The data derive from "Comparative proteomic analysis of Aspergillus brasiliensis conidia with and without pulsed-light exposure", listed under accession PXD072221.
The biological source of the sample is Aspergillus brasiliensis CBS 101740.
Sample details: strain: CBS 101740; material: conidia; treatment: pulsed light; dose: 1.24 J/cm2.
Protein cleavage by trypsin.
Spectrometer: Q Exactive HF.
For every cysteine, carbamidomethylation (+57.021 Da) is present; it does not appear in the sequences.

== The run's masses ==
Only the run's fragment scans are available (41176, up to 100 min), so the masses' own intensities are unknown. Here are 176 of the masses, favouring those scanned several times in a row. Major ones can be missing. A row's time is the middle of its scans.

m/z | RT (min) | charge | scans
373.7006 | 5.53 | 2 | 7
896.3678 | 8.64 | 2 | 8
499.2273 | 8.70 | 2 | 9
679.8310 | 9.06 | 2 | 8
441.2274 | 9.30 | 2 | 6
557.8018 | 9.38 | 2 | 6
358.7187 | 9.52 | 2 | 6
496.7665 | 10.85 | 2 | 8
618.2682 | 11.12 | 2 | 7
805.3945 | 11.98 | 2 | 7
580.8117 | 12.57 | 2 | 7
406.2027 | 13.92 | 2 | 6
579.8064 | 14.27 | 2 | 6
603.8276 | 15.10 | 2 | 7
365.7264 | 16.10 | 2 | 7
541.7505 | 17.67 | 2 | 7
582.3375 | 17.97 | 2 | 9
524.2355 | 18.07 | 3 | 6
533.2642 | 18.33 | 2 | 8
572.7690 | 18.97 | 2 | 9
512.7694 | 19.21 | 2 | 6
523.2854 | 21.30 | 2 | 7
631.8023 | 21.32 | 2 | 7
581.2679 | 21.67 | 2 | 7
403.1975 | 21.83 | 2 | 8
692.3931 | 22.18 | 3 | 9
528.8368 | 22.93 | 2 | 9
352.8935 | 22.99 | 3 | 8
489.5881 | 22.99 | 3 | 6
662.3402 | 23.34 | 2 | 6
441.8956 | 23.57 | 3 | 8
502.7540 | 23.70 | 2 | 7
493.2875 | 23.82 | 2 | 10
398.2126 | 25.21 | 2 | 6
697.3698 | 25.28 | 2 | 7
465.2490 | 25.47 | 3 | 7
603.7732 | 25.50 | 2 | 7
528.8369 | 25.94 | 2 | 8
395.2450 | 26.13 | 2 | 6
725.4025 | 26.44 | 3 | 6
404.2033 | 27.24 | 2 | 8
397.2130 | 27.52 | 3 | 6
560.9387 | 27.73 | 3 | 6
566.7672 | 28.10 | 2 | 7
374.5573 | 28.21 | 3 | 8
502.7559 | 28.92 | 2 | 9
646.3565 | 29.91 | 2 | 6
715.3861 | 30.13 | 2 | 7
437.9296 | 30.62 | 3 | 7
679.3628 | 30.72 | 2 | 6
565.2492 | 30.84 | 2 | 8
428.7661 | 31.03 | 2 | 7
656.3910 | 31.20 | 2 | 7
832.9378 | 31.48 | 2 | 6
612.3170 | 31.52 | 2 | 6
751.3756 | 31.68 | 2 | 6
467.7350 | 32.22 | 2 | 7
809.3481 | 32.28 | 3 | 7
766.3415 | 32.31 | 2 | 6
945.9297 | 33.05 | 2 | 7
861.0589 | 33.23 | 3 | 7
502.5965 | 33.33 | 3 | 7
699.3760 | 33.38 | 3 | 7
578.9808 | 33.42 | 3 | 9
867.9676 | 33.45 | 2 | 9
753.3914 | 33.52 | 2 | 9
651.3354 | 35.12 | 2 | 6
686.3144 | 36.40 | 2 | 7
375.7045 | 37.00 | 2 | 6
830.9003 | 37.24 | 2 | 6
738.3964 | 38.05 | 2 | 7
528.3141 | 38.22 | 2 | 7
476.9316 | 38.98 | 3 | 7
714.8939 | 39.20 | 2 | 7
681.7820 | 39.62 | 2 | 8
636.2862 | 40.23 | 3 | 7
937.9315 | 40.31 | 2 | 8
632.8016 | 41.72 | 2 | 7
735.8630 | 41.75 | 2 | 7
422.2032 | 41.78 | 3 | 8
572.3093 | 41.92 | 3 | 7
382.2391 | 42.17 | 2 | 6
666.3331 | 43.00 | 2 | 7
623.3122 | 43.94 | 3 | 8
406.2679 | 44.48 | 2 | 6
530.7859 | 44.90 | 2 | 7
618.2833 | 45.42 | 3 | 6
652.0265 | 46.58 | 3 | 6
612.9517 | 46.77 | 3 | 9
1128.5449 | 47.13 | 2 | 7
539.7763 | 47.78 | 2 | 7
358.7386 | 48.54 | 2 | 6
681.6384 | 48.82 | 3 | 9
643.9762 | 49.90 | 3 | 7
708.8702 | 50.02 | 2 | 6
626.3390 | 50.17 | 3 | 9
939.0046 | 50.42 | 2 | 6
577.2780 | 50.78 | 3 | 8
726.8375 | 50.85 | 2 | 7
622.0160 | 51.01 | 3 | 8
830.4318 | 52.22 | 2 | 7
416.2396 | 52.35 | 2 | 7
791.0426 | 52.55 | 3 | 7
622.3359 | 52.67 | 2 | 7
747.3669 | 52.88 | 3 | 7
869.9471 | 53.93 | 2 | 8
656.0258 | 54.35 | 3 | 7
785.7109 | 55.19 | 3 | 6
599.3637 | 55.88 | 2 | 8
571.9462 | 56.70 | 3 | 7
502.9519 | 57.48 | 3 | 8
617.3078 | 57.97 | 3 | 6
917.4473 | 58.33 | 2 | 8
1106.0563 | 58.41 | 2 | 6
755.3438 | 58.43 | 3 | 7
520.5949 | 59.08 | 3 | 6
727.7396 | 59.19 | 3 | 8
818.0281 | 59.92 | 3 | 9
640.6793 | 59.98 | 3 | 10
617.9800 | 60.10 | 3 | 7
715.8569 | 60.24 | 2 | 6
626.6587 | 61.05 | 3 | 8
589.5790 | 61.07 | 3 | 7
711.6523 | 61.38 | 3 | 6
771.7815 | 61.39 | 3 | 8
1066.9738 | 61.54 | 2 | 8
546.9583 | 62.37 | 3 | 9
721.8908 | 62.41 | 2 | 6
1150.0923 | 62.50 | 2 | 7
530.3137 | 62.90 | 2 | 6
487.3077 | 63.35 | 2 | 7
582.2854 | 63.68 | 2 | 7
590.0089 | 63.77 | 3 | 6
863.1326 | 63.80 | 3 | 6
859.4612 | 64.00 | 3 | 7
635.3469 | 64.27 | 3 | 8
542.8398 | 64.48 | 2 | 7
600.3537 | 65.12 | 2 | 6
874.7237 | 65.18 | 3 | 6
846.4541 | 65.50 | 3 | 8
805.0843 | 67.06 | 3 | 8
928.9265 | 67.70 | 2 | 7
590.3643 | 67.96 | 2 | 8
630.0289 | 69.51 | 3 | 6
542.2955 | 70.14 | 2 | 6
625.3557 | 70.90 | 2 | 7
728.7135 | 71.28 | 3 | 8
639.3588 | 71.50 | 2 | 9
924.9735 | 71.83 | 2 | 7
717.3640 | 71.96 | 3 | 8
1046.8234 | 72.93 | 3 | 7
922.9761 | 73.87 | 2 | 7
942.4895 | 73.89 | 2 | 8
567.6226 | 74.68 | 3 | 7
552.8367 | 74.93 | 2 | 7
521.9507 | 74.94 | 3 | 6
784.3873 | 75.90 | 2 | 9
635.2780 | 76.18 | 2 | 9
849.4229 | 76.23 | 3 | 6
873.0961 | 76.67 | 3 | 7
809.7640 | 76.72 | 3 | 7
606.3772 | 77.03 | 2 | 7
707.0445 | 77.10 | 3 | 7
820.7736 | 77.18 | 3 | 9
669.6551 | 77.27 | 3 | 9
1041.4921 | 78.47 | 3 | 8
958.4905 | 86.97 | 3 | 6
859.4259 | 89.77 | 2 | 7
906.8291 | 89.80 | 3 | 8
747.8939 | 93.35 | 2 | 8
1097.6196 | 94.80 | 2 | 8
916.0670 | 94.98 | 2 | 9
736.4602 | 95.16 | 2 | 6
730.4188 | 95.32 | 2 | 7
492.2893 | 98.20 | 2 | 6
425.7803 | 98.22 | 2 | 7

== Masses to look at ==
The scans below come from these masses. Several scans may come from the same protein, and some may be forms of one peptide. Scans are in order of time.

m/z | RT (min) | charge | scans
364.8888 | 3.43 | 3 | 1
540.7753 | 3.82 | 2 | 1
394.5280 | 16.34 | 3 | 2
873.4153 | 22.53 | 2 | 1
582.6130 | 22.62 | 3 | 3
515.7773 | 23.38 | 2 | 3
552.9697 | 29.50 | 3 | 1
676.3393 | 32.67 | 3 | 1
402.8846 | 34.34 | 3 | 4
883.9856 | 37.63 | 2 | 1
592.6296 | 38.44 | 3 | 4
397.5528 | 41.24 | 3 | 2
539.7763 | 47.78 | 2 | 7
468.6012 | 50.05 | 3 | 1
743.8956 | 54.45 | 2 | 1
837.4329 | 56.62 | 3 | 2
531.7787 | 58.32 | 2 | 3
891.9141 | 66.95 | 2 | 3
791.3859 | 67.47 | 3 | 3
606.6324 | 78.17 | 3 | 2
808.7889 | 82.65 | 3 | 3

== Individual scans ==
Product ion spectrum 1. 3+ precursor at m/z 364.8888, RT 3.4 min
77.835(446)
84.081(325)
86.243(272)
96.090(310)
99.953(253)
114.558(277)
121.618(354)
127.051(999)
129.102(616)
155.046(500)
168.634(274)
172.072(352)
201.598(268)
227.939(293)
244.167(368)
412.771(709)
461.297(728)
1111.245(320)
Assignments: 244.167: y2 +PK, 412.771: y7²⁺, 461.297: y8²⁺ +P, 172.072: b2 +GN, 129.102: y1-H2O, 155.046: b2-NH3, 84.081: imm(K-NH3)
Possible peptides:
* GNPPNKLKPK - fairly confident, 90%
From: LTD domain-containing protein (ASPBRDRAFT_61553, A0A1L9V2F2)

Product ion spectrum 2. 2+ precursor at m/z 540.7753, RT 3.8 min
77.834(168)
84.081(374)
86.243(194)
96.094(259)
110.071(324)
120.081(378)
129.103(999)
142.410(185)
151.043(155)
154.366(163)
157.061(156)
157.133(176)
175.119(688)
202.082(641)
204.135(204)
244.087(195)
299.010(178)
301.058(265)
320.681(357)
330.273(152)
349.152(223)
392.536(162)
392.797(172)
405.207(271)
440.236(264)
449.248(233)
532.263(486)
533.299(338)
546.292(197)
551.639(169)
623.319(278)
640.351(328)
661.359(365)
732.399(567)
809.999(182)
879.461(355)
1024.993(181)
Assignments: 175.119: y1 +R, 405.207: y3 +TE, 533.299: y4 +K, 661.359: y5 +Q, 732.399: y6 +A, 879.461: y7 +F, 440.236: y7²⁺, 202.082: b2 +SN, 349.152: b3 +F, 532.263: parent-NH3²⁺, 84.081: imm(K-NH3), 120.081: imm(F)
Possible peptides:
* SNFAQKTER - confident, 99%
From: KOW domain-containing protein (ASPBRDRAFT_77378, A0A1L9UBR2)

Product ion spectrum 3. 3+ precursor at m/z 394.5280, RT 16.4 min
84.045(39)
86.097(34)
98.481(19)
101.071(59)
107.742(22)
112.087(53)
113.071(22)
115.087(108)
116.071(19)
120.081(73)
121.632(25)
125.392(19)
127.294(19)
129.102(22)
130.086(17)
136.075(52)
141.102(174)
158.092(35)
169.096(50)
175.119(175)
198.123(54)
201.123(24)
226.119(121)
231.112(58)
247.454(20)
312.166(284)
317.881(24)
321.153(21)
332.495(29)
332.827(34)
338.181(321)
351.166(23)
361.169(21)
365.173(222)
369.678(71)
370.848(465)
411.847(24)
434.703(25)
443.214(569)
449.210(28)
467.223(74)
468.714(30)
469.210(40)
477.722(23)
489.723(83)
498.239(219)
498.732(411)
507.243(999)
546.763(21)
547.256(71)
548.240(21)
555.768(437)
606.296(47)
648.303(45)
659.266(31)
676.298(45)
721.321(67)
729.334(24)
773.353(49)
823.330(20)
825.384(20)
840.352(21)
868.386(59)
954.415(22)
Assignments: 175.119: y1 +R, 338.181: y2 +Y, 467.223: y3 +E, 312.166: y4²⁺ +R, 369.678: y5²⁺ +D, 443.214: y6²⁺ +F, 507.243: y7²⁺ +Q, 555.768: y8²⁺ +P, 370.848: y8³⁺, 169.096: b2 +AP, 158.092: y1-NH3, 321.153: y2-NH3, 449.210: y3-H2O, 606.296: y4-NH3, 721.321: y5-NH3, 361.169: y5-NH3²⁺, 868.386: y6-NH3, 434.703: y6-NH3²⁺, 498.239: y7-H2O²⁺, 498.732: y7-NH3²⁺, 546.763: y8-H2O²⁺, 547.256: y8-NH3²⁺, 141.102: a2, 198.123: internal PQ-CO, 226.119: internal PQ, 773.353: internal PQFDRE, 84.045: imm(E-H2O), 101.071: imm(Q), 112.087: imm(R-NH3), 120.081: imm(F), 136.075: imm(Y)
Possible peptides:
* APQFDREYR - confident, 99%
From: LTD domain-containing protein (ASPBRDRAFT_61553, A0A1L9V2F2)

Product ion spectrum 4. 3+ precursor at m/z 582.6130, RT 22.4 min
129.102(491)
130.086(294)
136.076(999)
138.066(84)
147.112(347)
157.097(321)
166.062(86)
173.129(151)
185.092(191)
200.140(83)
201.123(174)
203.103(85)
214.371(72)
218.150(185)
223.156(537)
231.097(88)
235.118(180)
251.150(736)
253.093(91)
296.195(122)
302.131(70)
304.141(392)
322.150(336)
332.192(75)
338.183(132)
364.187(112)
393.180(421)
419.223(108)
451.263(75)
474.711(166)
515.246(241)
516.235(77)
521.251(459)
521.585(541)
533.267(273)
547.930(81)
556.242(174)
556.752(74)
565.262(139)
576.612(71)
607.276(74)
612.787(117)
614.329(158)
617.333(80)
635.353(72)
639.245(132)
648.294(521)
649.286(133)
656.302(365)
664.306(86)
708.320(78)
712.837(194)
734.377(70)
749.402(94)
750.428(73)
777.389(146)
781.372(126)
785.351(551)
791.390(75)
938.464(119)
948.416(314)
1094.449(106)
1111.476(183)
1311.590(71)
Assignments: 147.112: y1 +K, 218.150: y2 +A, 332.192: y3 +N, 419.223: y4 +S, 533.267: y5 +N, 648.294: y6 +D, 785.351: y7 +H, 393.180: y7²⁺, 948.416: y8 +Y, 474.711: y8²⁺, 1111.476: y9 +Y, 556.242: y9²⁺, 612.787: y10²⁺ +L, 1311.590: y11 +S, 656.302: y11²⁺, 712.837: y12²⁺ +L, 781.372: y13²⁺ +H, 521.251: y13³⁺, 185.092: b2 +SP, 322.150: b3 +H, 635.353: b6 +LSL, 664.306: b11²⁺, 129.102: y1-H2O, 130.086: y1-NH3, 200.140: y2-H2O, 201.123: y2-NH3, 516.235: y5-NH3, 1094.449: y9-NH3, 304.141: b3-H2O, 617.333: b6-H2O, 157.097: a2, 576.612: parent-H2O³⁺, 223.156: internal HL-CO, 235.118: internal PH, 251.150: internal HL, 253.093: internal HD, 338.183: internal HLS, 364.187: internal SLY, 451.263: internal HLSL, 136.076: imm(Y), 521.585: y13³⁺ isotope
Possible peptides:
* SPHLSLYYHDNSNAK - confident, 99%
From: LTD domain-containing protein (ASPBRDRAFT_61553, A0A1L9V2F2)

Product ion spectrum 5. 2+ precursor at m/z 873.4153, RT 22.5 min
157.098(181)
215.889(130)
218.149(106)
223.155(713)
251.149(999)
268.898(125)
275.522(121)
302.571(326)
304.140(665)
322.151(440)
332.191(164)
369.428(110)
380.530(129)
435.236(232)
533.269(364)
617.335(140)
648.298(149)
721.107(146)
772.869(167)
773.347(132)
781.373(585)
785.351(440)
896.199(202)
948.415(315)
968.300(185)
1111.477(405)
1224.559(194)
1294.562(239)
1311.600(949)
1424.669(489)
Same neutral mass as scan 4, at another charge and at about the same time. Shared peaks include scan 4's y3, y5, y6, y7, y8, y9, y11 and y13²⁺.
Assignments: 218.149: y2 +AK, 332.191: y3 +N, 533.269: y5 +NS, 648.298: y6 +D, 785.351: y7 +H, 948.415: y8 +Y, 1111.477: y9 +Y, 1224.559: y10 +L, 1311.600: y11 +S, 1424.669: y12 +L, 781.373: y13²⁺ +H, 322.151: b3 +SPH, 435.236: b4 +L, 1294.562: y11-NH3, 772.869: y13-NH3²⁺, 304.140: b3-H2O, 617.335: b6-H2O, 157.098: a2, 223.155: internal HL-CO, 251.149: internal HL
Possible peptides:
* SPHLSLYYHDNSNAK - confident, 99%
From: LTD domain-containing protein (ASPBRDRAFT_61553, A0A1L9V2F2)

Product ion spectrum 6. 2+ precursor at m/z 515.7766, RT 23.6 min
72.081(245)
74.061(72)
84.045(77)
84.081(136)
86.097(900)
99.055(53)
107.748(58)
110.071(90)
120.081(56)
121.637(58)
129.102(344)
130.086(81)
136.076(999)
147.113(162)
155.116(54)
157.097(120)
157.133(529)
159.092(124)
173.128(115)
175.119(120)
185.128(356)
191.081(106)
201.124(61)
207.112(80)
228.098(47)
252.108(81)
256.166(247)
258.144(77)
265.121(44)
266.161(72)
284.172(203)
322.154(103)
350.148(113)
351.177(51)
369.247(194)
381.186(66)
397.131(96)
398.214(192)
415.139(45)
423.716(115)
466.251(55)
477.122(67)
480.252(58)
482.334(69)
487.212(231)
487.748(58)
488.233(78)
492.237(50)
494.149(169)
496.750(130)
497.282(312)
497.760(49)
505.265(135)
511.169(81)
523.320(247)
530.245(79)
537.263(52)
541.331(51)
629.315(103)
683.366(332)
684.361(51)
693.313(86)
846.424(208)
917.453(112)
Assignments: 147.113: y1 +K, 284.172: y2 +H, 398.214: y3 +N, 497.282: y4 +V, 683.366: y5 +W, 846.424: y6 +Y, 423.716: y6²⁺, 917.453: y7 +A, 185.128: b2 +LA, 129.102: y1-H2O, 130.086: y1-NH3, 266.161: y2-H2O, 381.186: y3-NH3, 480.252: y4-NH3, 157.133: a2, 252.108: internal NH, 322.154: internal YW-CO, 350.148: internal YW, 351.177: internal VNH, 72.081: imm(V), 84.081: imm(K-NH3), 86.097: imm(L/I), 110.071: imm(H), 136.076: imm(Y), 159.092: imm(W)
Possible peptides:
* LAYWVNHK - confident, 99%
From: LTD domain-containing protein (ASPBRDRAFT_61553, A0A1L9V2F2)

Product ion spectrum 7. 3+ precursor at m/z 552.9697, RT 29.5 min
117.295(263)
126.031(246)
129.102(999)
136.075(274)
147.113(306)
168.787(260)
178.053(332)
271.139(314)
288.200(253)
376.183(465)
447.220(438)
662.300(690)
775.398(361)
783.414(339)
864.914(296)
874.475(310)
Assignments: 147.113: y1 +K, 376.183: y4 +GDG, 447.220: y5 +A, 662.300: y7 +SQ, 775.398: y8 +I, 874.475: y9 +V, 271.139: b3 +VGN, 129.102: a2
Possible peptides:
* VGNLGDKVVISQAGDGK - fairly confident, 90%
From: Ribosomal protein L22e (ASPBRDRAFT_117328, A0A1L9UWA8)

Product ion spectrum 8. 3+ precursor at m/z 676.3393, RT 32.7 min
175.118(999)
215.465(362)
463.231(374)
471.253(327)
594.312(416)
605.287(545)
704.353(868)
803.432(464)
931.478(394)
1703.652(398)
Assignments: 175.118: y1 +R, 605.287: y5, 704.353: y6 +V, 803.432: y7 +V, 931.478: y8 +Q, 594.312: y10²⁺ +QQ, 463.231: b4-H2O
Possible peptides:
* LEHTIPM[Oxidation]QQQVVSVEDR with an M+2 precursor - leaning, 70%
* LEHTIPM[Oxidation]Q[Deamidated]QQVVSVEDR with an M+1 precursor - doubtful, 10%
* LEHTIPM[Oxidation]QQ[Deamidated]QVVSVEDR with an M+1 precursor - doubtful, 10%
A deamidated peptide is hard to tell from a heavier isotope of the unmodified one.
From: Importin-95 (ASPBRDRAFT_27253, A0A1L9UR95)

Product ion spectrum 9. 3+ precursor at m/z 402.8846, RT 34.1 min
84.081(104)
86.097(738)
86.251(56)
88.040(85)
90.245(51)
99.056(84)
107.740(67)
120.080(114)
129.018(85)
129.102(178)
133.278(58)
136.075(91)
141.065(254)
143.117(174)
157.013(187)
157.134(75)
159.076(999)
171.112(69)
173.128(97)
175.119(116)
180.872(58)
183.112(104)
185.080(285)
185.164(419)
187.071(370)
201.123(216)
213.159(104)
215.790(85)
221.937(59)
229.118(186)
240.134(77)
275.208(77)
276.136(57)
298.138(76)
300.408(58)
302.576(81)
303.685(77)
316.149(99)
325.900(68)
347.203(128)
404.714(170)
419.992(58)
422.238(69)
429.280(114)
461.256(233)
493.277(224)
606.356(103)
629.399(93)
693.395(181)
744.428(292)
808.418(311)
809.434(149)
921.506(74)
Assignments: 275.208: y2 +KK, 422.238: y3 +M[Oxidation], 493.277: y4 +A, 606.356: y5 +L, 303.685: y5²⁺, 693.395: y6 +S, 347.203: y6²⁺, 808.418: y7 +D, 404.714: y7²⁺, 921.506: y8 +L, 461.256: y8²⁺, 187.071: b2 +DA, 129.102: y1-H2O, 429.280: y4-CH4SO, 629.399: y6-CH4SO, 88.040: a1, 159.076: a2, 143.117: internal AV-CO, 171.112: internal AV, 173.128: internal SL-CO, 183.112: internal SL-H2O, 185.164: internal VL-CO, 201.123: internal SL, 213.159: internal VL, 229.118: internal LD, 276.136: internal M[Oxidation]K, 298.138: internal LDS-H2O, 316.149: internal LDS, 84.081: imm(K-NH3), 86.097: imm(L/I)
Possible peptides:
* DAVLDSLAM[Oxidation]KK - confident, 99%
From: LTD domain-containing protein (ASPBRDRAFT_61553, A0A1L9V2F2)

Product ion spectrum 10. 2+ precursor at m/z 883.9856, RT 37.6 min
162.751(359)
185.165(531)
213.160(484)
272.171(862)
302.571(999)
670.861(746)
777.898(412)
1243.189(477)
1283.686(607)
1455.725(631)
Assignments: 272.171: y2 +PR, 1283.686: y11, 670.861: y12²⁺ +G, 1455.725: y13 +D, 777.898: y14²⁺ +V, 213.160: b2 +VL, 185.165: a2
Possible peptides:
* VLVDGPSTEEQKIVPR - fairly confident, 90%
From: KOW domain-containing protein (ASPBRDRAFT_77378, A0A1L9UBR2)

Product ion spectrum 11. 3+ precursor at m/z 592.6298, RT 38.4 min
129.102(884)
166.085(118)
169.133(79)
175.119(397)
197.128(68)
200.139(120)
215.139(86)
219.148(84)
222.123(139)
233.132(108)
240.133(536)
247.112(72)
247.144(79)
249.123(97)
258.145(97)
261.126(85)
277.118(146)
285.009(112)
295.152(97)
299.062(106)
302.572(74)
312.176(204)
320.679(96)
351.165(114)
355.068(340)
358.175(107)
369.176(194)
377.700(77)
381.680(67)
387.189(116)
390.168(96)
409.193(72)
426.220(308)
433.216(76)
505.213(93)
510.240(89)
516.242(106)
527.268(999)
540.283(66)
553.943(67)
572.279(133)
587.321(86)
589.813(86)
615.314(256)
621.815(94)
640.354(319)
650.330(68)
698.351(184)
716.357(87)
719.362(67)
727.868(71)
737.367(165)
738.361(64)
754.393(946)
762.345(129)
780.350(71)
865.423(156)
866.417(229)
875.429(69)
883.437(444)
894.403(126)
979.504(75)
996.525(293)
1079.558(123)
Assignments: 175.119: y1 +R, 312.176: y2 +H, 426.220: y3 +N, 527.268: y4 +T, 640.354: y5 +L, 320.679: y5²⁺, 754.393: y6 +N, 377.700: y6²⁺, 883.437: y7 +E, 996.525: y8 +L, 572.279: y9²⁺ +M[Oxidation], 621.815: y10²⁺ +V, 258.145: b2 +EK, 387.189: b3 +E, 780.350: b6 +FVM[Oxidation], 295.152: y2-NH3, 409.193: y3-NH3, 510.240: y4-NH3, 737.367: y6-NH3, 865.423: y7-H2O, 866.417: y7-NH3, 433.216: y7-H2O²⁺, 1079.558: y9-CH4SO, 540.283: y9-CH4SO²⁺, 589.813: y10-CH4SO²⁺, 240.133: b2-H2O, 369.176: b3-H2O, 516.242: b4-H2O, 615.314: b5-H2O, 716.357: b6-CH4SO, 762.345: b6-H2O, 381.680: b6-H2O²⁺, 875.429: b7-H2O, 197.128: internal LT-H2O, 215.139: internal LT, 219.148: internal FV-CO, 233.132: internal M[Oxidation]L-CO, 247.112: internal VM[Oxidation], 247.144: internal FV, 249.123: internal EF-CO, 261.126: internal M[Oxidation]L, 277.118: internal EF, 390.168: internal M[Oxidation]LE
Possible peptides:
* EKEFVM[Oxidation]LENLTNHR - confident, 99%
From: LTD domain-containing protein (ASPBRDRAFT_61553, A0A1L9V2F2)

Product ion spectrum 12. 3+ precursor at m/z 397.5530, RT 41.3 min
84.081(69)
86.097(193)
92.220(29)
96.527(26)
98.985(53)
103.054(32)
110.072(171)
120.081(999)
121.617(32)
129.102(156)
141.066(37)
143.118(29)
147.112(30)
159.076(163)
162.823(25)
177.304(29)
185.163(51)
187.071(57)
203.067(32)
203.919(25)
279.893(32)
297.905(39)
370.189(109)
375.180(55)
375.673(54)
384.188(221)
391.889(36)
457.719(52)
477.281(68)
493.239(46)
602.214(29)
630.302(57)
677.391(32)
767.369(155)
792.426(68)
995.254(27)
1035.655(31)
Relative to scan 9, this peptide measures about 15.99 Da lighter. The peaks in common include that scan's b2. Shifted by that mass: that scan's y4 to 477.281, y6 to 677.391, y7 to 792.426.
Assignments: 147.112: y1 +K, 477.281: y4 +AMK, 677.391: y6 +SL, 792.426: y7 +D, 187.071: b2 +DA, 129.102: y1-H2O, 159.076: a2, 84.081: imm(K-NH3), 86.097: imm(L/I)
Possible peptides:
* DAVLDSLAMKK - confident, 99%
From: LTD domain-containing protein (ASPBRDRAFT_61553, A0A1L9V2F2)

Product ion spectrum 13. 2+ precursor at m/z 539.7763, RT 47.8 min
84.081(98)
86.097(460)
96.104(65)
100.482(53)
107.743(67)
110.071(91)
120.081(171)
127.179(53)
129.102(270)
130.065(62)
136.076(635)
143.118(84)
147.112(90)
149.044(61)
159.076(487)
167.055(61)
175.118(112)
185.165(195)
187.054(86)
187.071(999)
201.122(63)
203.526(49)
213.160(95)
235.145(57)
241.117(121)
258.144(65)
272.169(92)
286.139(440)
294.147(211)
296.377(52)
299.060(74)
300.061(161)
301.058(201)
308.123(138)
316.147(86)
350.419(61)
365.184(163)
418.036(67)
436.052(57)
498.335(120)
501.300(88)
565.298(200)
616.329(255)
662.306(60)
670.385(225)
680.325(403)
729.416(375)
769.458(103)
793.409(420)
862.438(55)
Relative to scan 9, this peptide measures about 128.09 Da lighter. The peaks in common include scan 9's b2. Moved by the same mass: scan 9's y2 to 147.112 (y1 here), y3 to 294.147 (y2 here), y4 to 365.184 (y3 here), y6 to 565.298 (y5 here), y7 to 680.325 (y6 here).
Assignments: 147.112: y1 +K, 294.147: y2 +M[Oxidation], 365.184: y3 +A, 565.298: y5 +SL, 680.325: y6 +D, 793.409: y7 +L, 187.071: b2 +DA, 286.139: b3 +V, 129.102: y1-H2O, 501.300: y5-CH4SO, 616.329: y6-CH4SO, 729.416: y7-CH4SO, 159.076: a2, 258.144: a3, 185.165: internal VL-CO, 201.122: internal SL, 213.160: internal VL, 316.147: internal LDS, 84.081: imm(K-NH3), 86.097: imm(L/I)
Possible peptides:
* DAVLDSLAM[Oxidation]K - confident, 99%
From: LTD domain-containing protein (ASPBRDRAFT_61553, A0A1L9V2F2)

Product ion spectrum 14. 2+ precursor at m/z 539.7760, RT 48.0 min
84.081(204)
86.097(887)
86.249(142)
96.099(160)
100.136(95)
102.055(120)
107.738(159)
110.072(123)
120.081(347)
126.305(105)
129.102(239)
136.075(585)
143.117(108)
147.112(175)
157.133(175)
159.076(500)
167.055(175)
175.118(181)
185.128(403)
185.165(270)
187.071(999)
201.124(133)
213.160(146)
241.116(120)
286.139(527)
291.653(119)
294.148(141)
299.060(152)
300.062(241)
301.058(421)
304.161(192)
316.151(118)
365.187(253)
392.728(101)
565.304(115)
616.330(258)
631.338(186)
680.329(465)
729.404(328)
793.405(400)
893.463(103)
The same precursor as scan 13 and at about the same time. Shared peaks include scan 13's b2, b3, y1, y2, y3, y5, y6 and y7.
Assignments: 147.112: y1 +K, 294.148: y2 +M[Oxidation], 365.187: y3 +A, 565.304: y5 +SL, 680.329: y6 +D, 793.405: y7 +L, 187.071: b2 +DA, 286.139: b3 +V, 129.102: y1-H2O, 616.330: y6-CH4SO, 159.076: a2, 157.133: internal LA-CO, 185.128: internal LA, 185.165: internal VL-CO, 201.124: internal SL, 213.160: internal VL, 316.151: internal LDS, 84.081: imm(K-NH3), 86.097: imm(L/I)
Possible peptides:
* DAVLDSLAM[Oxidation]K - confident, 99%
From: LTD domain-containing protein (ASPBRDRAFT_61553, A0A1L9V2F2)

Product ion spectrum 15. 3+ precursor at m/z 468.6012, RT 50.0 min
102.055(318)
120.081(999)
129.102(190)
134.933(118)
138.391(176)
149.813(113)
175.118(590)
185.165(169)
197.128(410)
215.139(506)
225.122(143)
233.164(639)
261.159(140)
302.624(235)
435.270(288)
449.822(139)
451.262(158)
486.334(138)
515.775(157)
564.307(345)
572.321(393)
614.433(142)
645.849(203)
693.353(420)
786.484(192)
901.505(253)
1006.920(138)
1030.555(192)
Assignments: 175.118: y1 +R, 486.334: y4 +VVL, 614.433: y5 +K, 786.484: y7 +GD, 901.505: y8 +D, 451.262: y8²⁺, 1030.555: y9 +E, 515.775: y9²⁺, 572.321: y10²⁺ +L, 645.849: y11²⁺ +F, 261.159: b2 +IF, 233.164: a2, 102.055: imm(E), 120.081: imm(F)
Possible peptides:
* IFLEDGDKVVLR - confident, 99%
From: Fumarylacetoacetase (ASPBRDRAFT_25267, A0A1L9V109)

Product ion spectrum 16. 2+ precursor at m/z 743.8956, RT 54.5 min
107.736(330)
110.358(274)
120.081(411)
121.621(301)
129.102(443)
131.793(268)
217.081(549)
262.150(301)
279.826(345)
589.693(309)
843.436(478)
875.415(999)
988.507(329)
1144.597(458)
Assignments: 262.150: y2 +SR, 875.415: y8, 988.507: y9 +L, 1144.597: y11 +GV
Possible peptides:
* GALTGVLPNVSTDSR - fairly confident, 90%
From: FMN hydroxy acid dehydrogenase domain-containing protein (ASPBRDRAFT_678440, A0A1L9UE76)

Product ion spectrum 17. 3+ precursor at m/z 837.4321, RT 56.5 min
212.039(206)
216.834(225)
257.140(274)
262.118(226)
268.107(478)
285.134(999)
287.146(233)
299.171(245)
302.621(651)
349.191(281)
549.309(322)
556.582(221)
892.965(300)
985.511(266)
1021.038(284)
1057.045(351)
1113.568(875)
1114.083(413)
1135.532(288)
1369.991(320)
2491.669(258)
Assignments: 349.191: y3 +AMK, 549.309: y5 +SL, 892.965: y16²⁺, 985.511: y18²⁺ +GQ, 1021.038: y19²⁺ +A, 1113.568: y21²⁺ +NA, 285.134: b2 +FH, 257.140: a2
Possible peptides:
* FHNAAGQVQELPRDAVLDSLAMK - fairly confident, 90%
From: LTD domain-containing protein (ASPBRDRAFT_61553, A0A1L9V2F2)

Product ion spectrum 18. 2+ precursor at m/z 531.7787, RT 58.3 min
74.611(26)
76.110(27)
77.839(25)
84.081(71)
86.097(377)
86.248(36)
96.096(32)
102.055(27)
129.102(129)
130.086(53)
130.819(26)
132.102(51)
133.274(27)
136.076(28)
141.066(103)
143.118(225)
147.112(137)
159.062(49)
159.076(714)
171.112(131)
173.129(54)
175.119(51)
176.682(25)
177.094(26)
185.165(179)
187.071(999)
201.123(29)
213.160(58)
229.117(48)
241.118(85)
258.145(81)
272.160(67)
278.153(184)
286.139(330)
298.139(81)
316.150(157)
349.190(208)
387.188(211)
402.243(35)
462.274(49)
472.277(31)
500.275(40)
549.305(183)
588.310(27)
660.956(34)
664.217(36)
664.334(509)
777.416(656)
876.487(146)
Relative to scan 14, the neutral mass is about 15.99 Da lighter. Recurring here: that scan's b2, b3 and y1. Moved by the same mass: that scan's y2 to 278.153, y3 to 349.190, y5 to 549.305, y6 to 664.334, y7 to 777.416.
Assignments: 147.112: y1 +K, 278.153: y2 +M, 349.190: y3 +A, 462.274: y4 +L, 549.305: y5 +S, 664.334: y6 +D, 777.416: y7 +L, 876.487: y8 +V, 187.071: b2 +DA, 286.139: b3 +V, 129.102: y1-H2O, 130.086: y1-NH3, 159.076: a2, 258.145: a3, 143.118: internal AV-CO, 171.112: internal AV, 173.129: internal SL-CO, 185.165: internal VL-CO, 201.123: internal SL, 213.160: internal VL, 229.117: internal LD, 272.160: internal SLA, 298.139: internal LDS-H2O, 316.150: internal LDS, 387.188: internal DSLA, 84.081: imm(K-NH3), 86.097: imm(L/I)
Possible peptides:
* DAVLDSLAMK - confident, 99%
From: LTD domain-containing protein (ASPBRDRAFT_61553, A0A1L9V2F2)

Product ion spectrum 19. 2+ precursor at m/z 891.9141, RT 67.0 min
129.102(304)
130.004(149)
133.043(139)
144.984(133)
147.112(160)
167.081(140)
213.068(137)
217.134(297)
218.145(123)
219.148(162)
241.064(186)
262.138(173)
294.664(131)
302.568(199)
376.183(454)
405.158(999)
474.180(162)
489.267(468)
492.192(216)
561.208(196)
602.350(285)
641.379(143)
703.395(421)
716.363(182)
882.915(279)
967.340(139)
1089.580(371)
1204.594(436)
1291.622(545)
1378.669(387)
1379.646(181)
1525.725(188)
Assignments: 147.112: y1 +K, 262.138: y2 +D, 376.183: y3 +N, 489.267: y4 +L, 602.350: y5 +L, 703.395: y6 +T, 1089.580: y10, 1204.594: y11 +N[Deamidated], 1291.622: y12 +S, 1378.669: y13 +S, 1525.725: y14 +F, 405.158: b3 +CPF, 492.192: b4 +S, 967.340: b9, 129.102: y1-H2O, 474.180: b4-H2O, 561.208: b5-H2O, 133.043: a1, 882.915: parent-H2O²⁺
Possible peptides:
* CPFSSN[Deamidated]GDTITLLNDK - confident, 99%
From: LTD domain-containing protein (ASPBRDRAFT_61553, A0A1L9V2F2)

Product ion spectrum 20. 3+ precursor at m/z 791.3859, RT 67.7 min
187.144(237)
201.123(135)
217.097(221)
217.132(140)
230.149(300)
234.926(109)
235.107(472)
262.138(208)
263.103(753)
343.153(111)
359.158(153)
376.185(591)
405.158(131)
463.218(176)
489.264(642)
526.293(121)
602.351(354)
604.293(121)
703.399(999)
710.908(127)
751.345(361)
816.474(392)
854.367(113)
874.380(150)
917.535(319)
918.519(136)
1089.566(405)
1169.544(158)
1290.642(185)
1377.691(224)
Against scan 19, this peptide measures about 589.32 Da heavier. Shared peaks include scan 19's y2, y3, y4, y5, y6 and y10.
Assignments: 262.138: y2 +DK, 376.185: y3 +N, 489.264: y4 +L, 602.351: y5 +L, 703.399: y6 +T, 816.474: y7 +I, 917.535: y8 +T, 1089.566: y10 +GD, 1290.642: y12 +SN, 1377.691: y13 +S, 263.103: b2 +FD, 463.218: b4 +VT, 751.345: b6 +KC, 1169.544: b10, 359.158: y3-NH3, 235.107: a2, 201.123: internal VT, 230.149: internal TK, 405.158: internal CPF
Possible peptides:
* FDVTKCPFSSNGDTITLLNDK - confident, 99%
From: LTD domain-containing protein (ASPBRDRAFT_61553, A0A1L9V2F2)

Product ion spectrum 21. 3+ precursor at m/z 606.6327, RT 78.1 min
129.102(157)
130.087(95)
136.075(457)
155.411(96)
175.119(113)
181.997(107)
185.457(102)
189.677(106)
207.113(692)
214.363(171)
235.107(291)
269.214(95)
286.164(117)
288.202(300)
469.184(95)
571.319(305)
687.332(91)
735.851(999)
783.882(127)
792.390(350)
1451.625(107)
Assignments: none
Possible peptides: unknown

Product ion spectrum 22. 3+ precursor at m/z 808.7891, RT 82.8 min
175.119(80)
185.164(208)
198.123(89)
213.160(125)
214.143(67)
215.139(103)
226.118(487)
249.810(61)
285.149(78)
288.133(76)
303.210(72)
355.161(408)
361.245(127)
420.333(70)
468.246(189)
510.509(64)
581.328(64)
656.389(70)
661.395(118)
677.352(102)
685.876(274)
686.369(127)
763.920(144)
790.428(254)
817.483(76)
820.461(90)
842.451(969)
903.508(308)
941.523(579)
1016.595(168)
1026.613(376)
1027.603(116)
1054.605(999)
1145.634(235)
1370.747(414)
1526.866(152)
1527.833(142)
Assignments: 361.245: y3 +TIK, 661.395: y6 +NSV, 790.428: y7 +E, 903.508: y8 +I, 1016.595: y9 +I, 1145.634: y10 +E, 1370.747: y12 +PQ, 685.876: y12²⁺, 656.389: b5, 842.451: b7 +AD, 941.523: b8 +V, 1054.605: b9 +L, 1026.613: a9, 185.164: internal VL-CO, 198.123: internal PQ-CO, 213.160: internal VL, 215.139: internal TI, 226.118: internal PQ, 288.133: internal TW, 355.161: internal PQE, 468.246: internal LPQE, 581.328: internal PQEII
Possible peptides:
* R[Methyl]VVTWADVLPQEIIENSVTIK - leaning, 70%
* RVVTWAD[Methyl]VLPQEIIENSVTIK - doubtful, 15%
Too few site-determining ions to place the modification firmly.
From: LTD domain-containing protein (ASPBRDRAFT_61553, A0A1L9V2F2)

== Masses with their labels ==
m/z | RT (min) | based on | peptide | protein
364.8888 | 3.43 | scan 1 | GNPPNKLKPK | LTD domain-containing protein (A0A1L9V2F2)
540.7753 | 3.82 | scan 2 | SNFAQKTER | KOW domain-containing protein (A0A1L9UBR2)
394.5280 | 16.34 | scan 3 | APQFDREYR | LTD domain-containing protein (A0A1L9V2F2)
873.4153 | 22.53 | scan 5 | SPHLSLYYHDNSNAK | LTD domain-containing protein (A0A1L9V2F2)
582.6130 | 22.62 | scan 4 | SPHLSLYYHDNSNAK | LTD domain-containing protein (A0A1L9V2F2)
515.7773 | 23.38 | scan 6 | LAYWVNHK | LTD domain-containing protein (A0A1L9V2F2)
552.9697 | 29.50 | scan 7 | VGNLGDKVVISQAGDGK | Ribosomal protein L22e (A0A1L9UWA8)
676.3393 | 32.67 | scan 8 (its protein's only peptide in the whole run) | LEHTIPM[Oxidation]QQQVVSVEDR with an M+2 precursor (uncertain) | Importin-95 (A0A1L9UR95) (rests on one peptide)
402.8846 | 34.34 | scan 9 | DAVLDSLAM[Oxidation]KK | LTD domain-containing protein (A0A1L9V2F2)
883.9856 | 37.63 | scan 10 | VLVDGPSTEEQKIVPR | KOW domain-containing protein (A0A1L9UBR2)
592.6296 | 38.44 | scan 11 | EKEFVM[Oxidation]LENLTNHR | LTD domain-containing protein (A0A1L9V2F2)
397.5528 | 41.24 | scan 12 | DAVLDSLAMKK | LTD domain-containing protein (A0A1L9V2F2)
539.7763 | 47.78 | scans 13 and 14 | DAVLDSLAM[Oxidation]K | LTD domain-containing protein (A0A1L9V2F2)
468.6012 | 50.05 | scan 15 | IFLEDGDKVVLR | Fumarylacetoacetase (A0A1L9V109)
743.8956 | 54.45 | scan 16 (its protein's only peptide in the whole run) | GALTGVLPNVSTDSR | FMN hydroxy acid dehydrogenase domain-containing protein (A0A1L9UE76) (rests on one peptide)
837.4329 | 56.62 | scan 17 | FHNAAGQVQELPRDAVLDSLAMK | LTD domain-containing protein (A0A1L9V2F2)
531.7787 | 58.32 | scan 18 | DAVLDSLAMK | LTD domain-containing protein (A0A1L9V2F2)
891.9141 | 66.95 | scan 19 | CPFSSN[Deamidated]GDTITLLNDK | LTD domain-containing protein (A0A1L9V2F2)
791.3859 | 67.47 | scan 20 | FDVTKCPFSSNGDTITLLNDK | LTD domain-containing protein (A0A1L9V2F2)
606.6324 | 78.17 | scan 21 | unlabelled | -
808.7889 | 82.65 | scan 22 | R[Methyl]VVTWADVLPQEIIENSVTIK (site uncertain) | LTD domain-containing protein (A0A1L9V2F2)

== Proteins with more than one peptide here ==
- Scans 1, 3, 4, 5, 6, 9, 11, 12, 13, 14, 17, 18, 19, 20 and 22: 11 peptides of LTD domain-containing protein (ASPBRDRAFT_61553, A0A1L9V2F2). These scans cover residues 27-50, 55-64, 85-92, 239-259, 272-285 and 293-337 of its 362 residues.
- Scans 2 and 10: 2 peptides of KOW domain-containing protein (ASPBRDRAFT_77378, A0A1L9UBR2). These scans cover residues 81-96 and 139-147 of its 187 residues.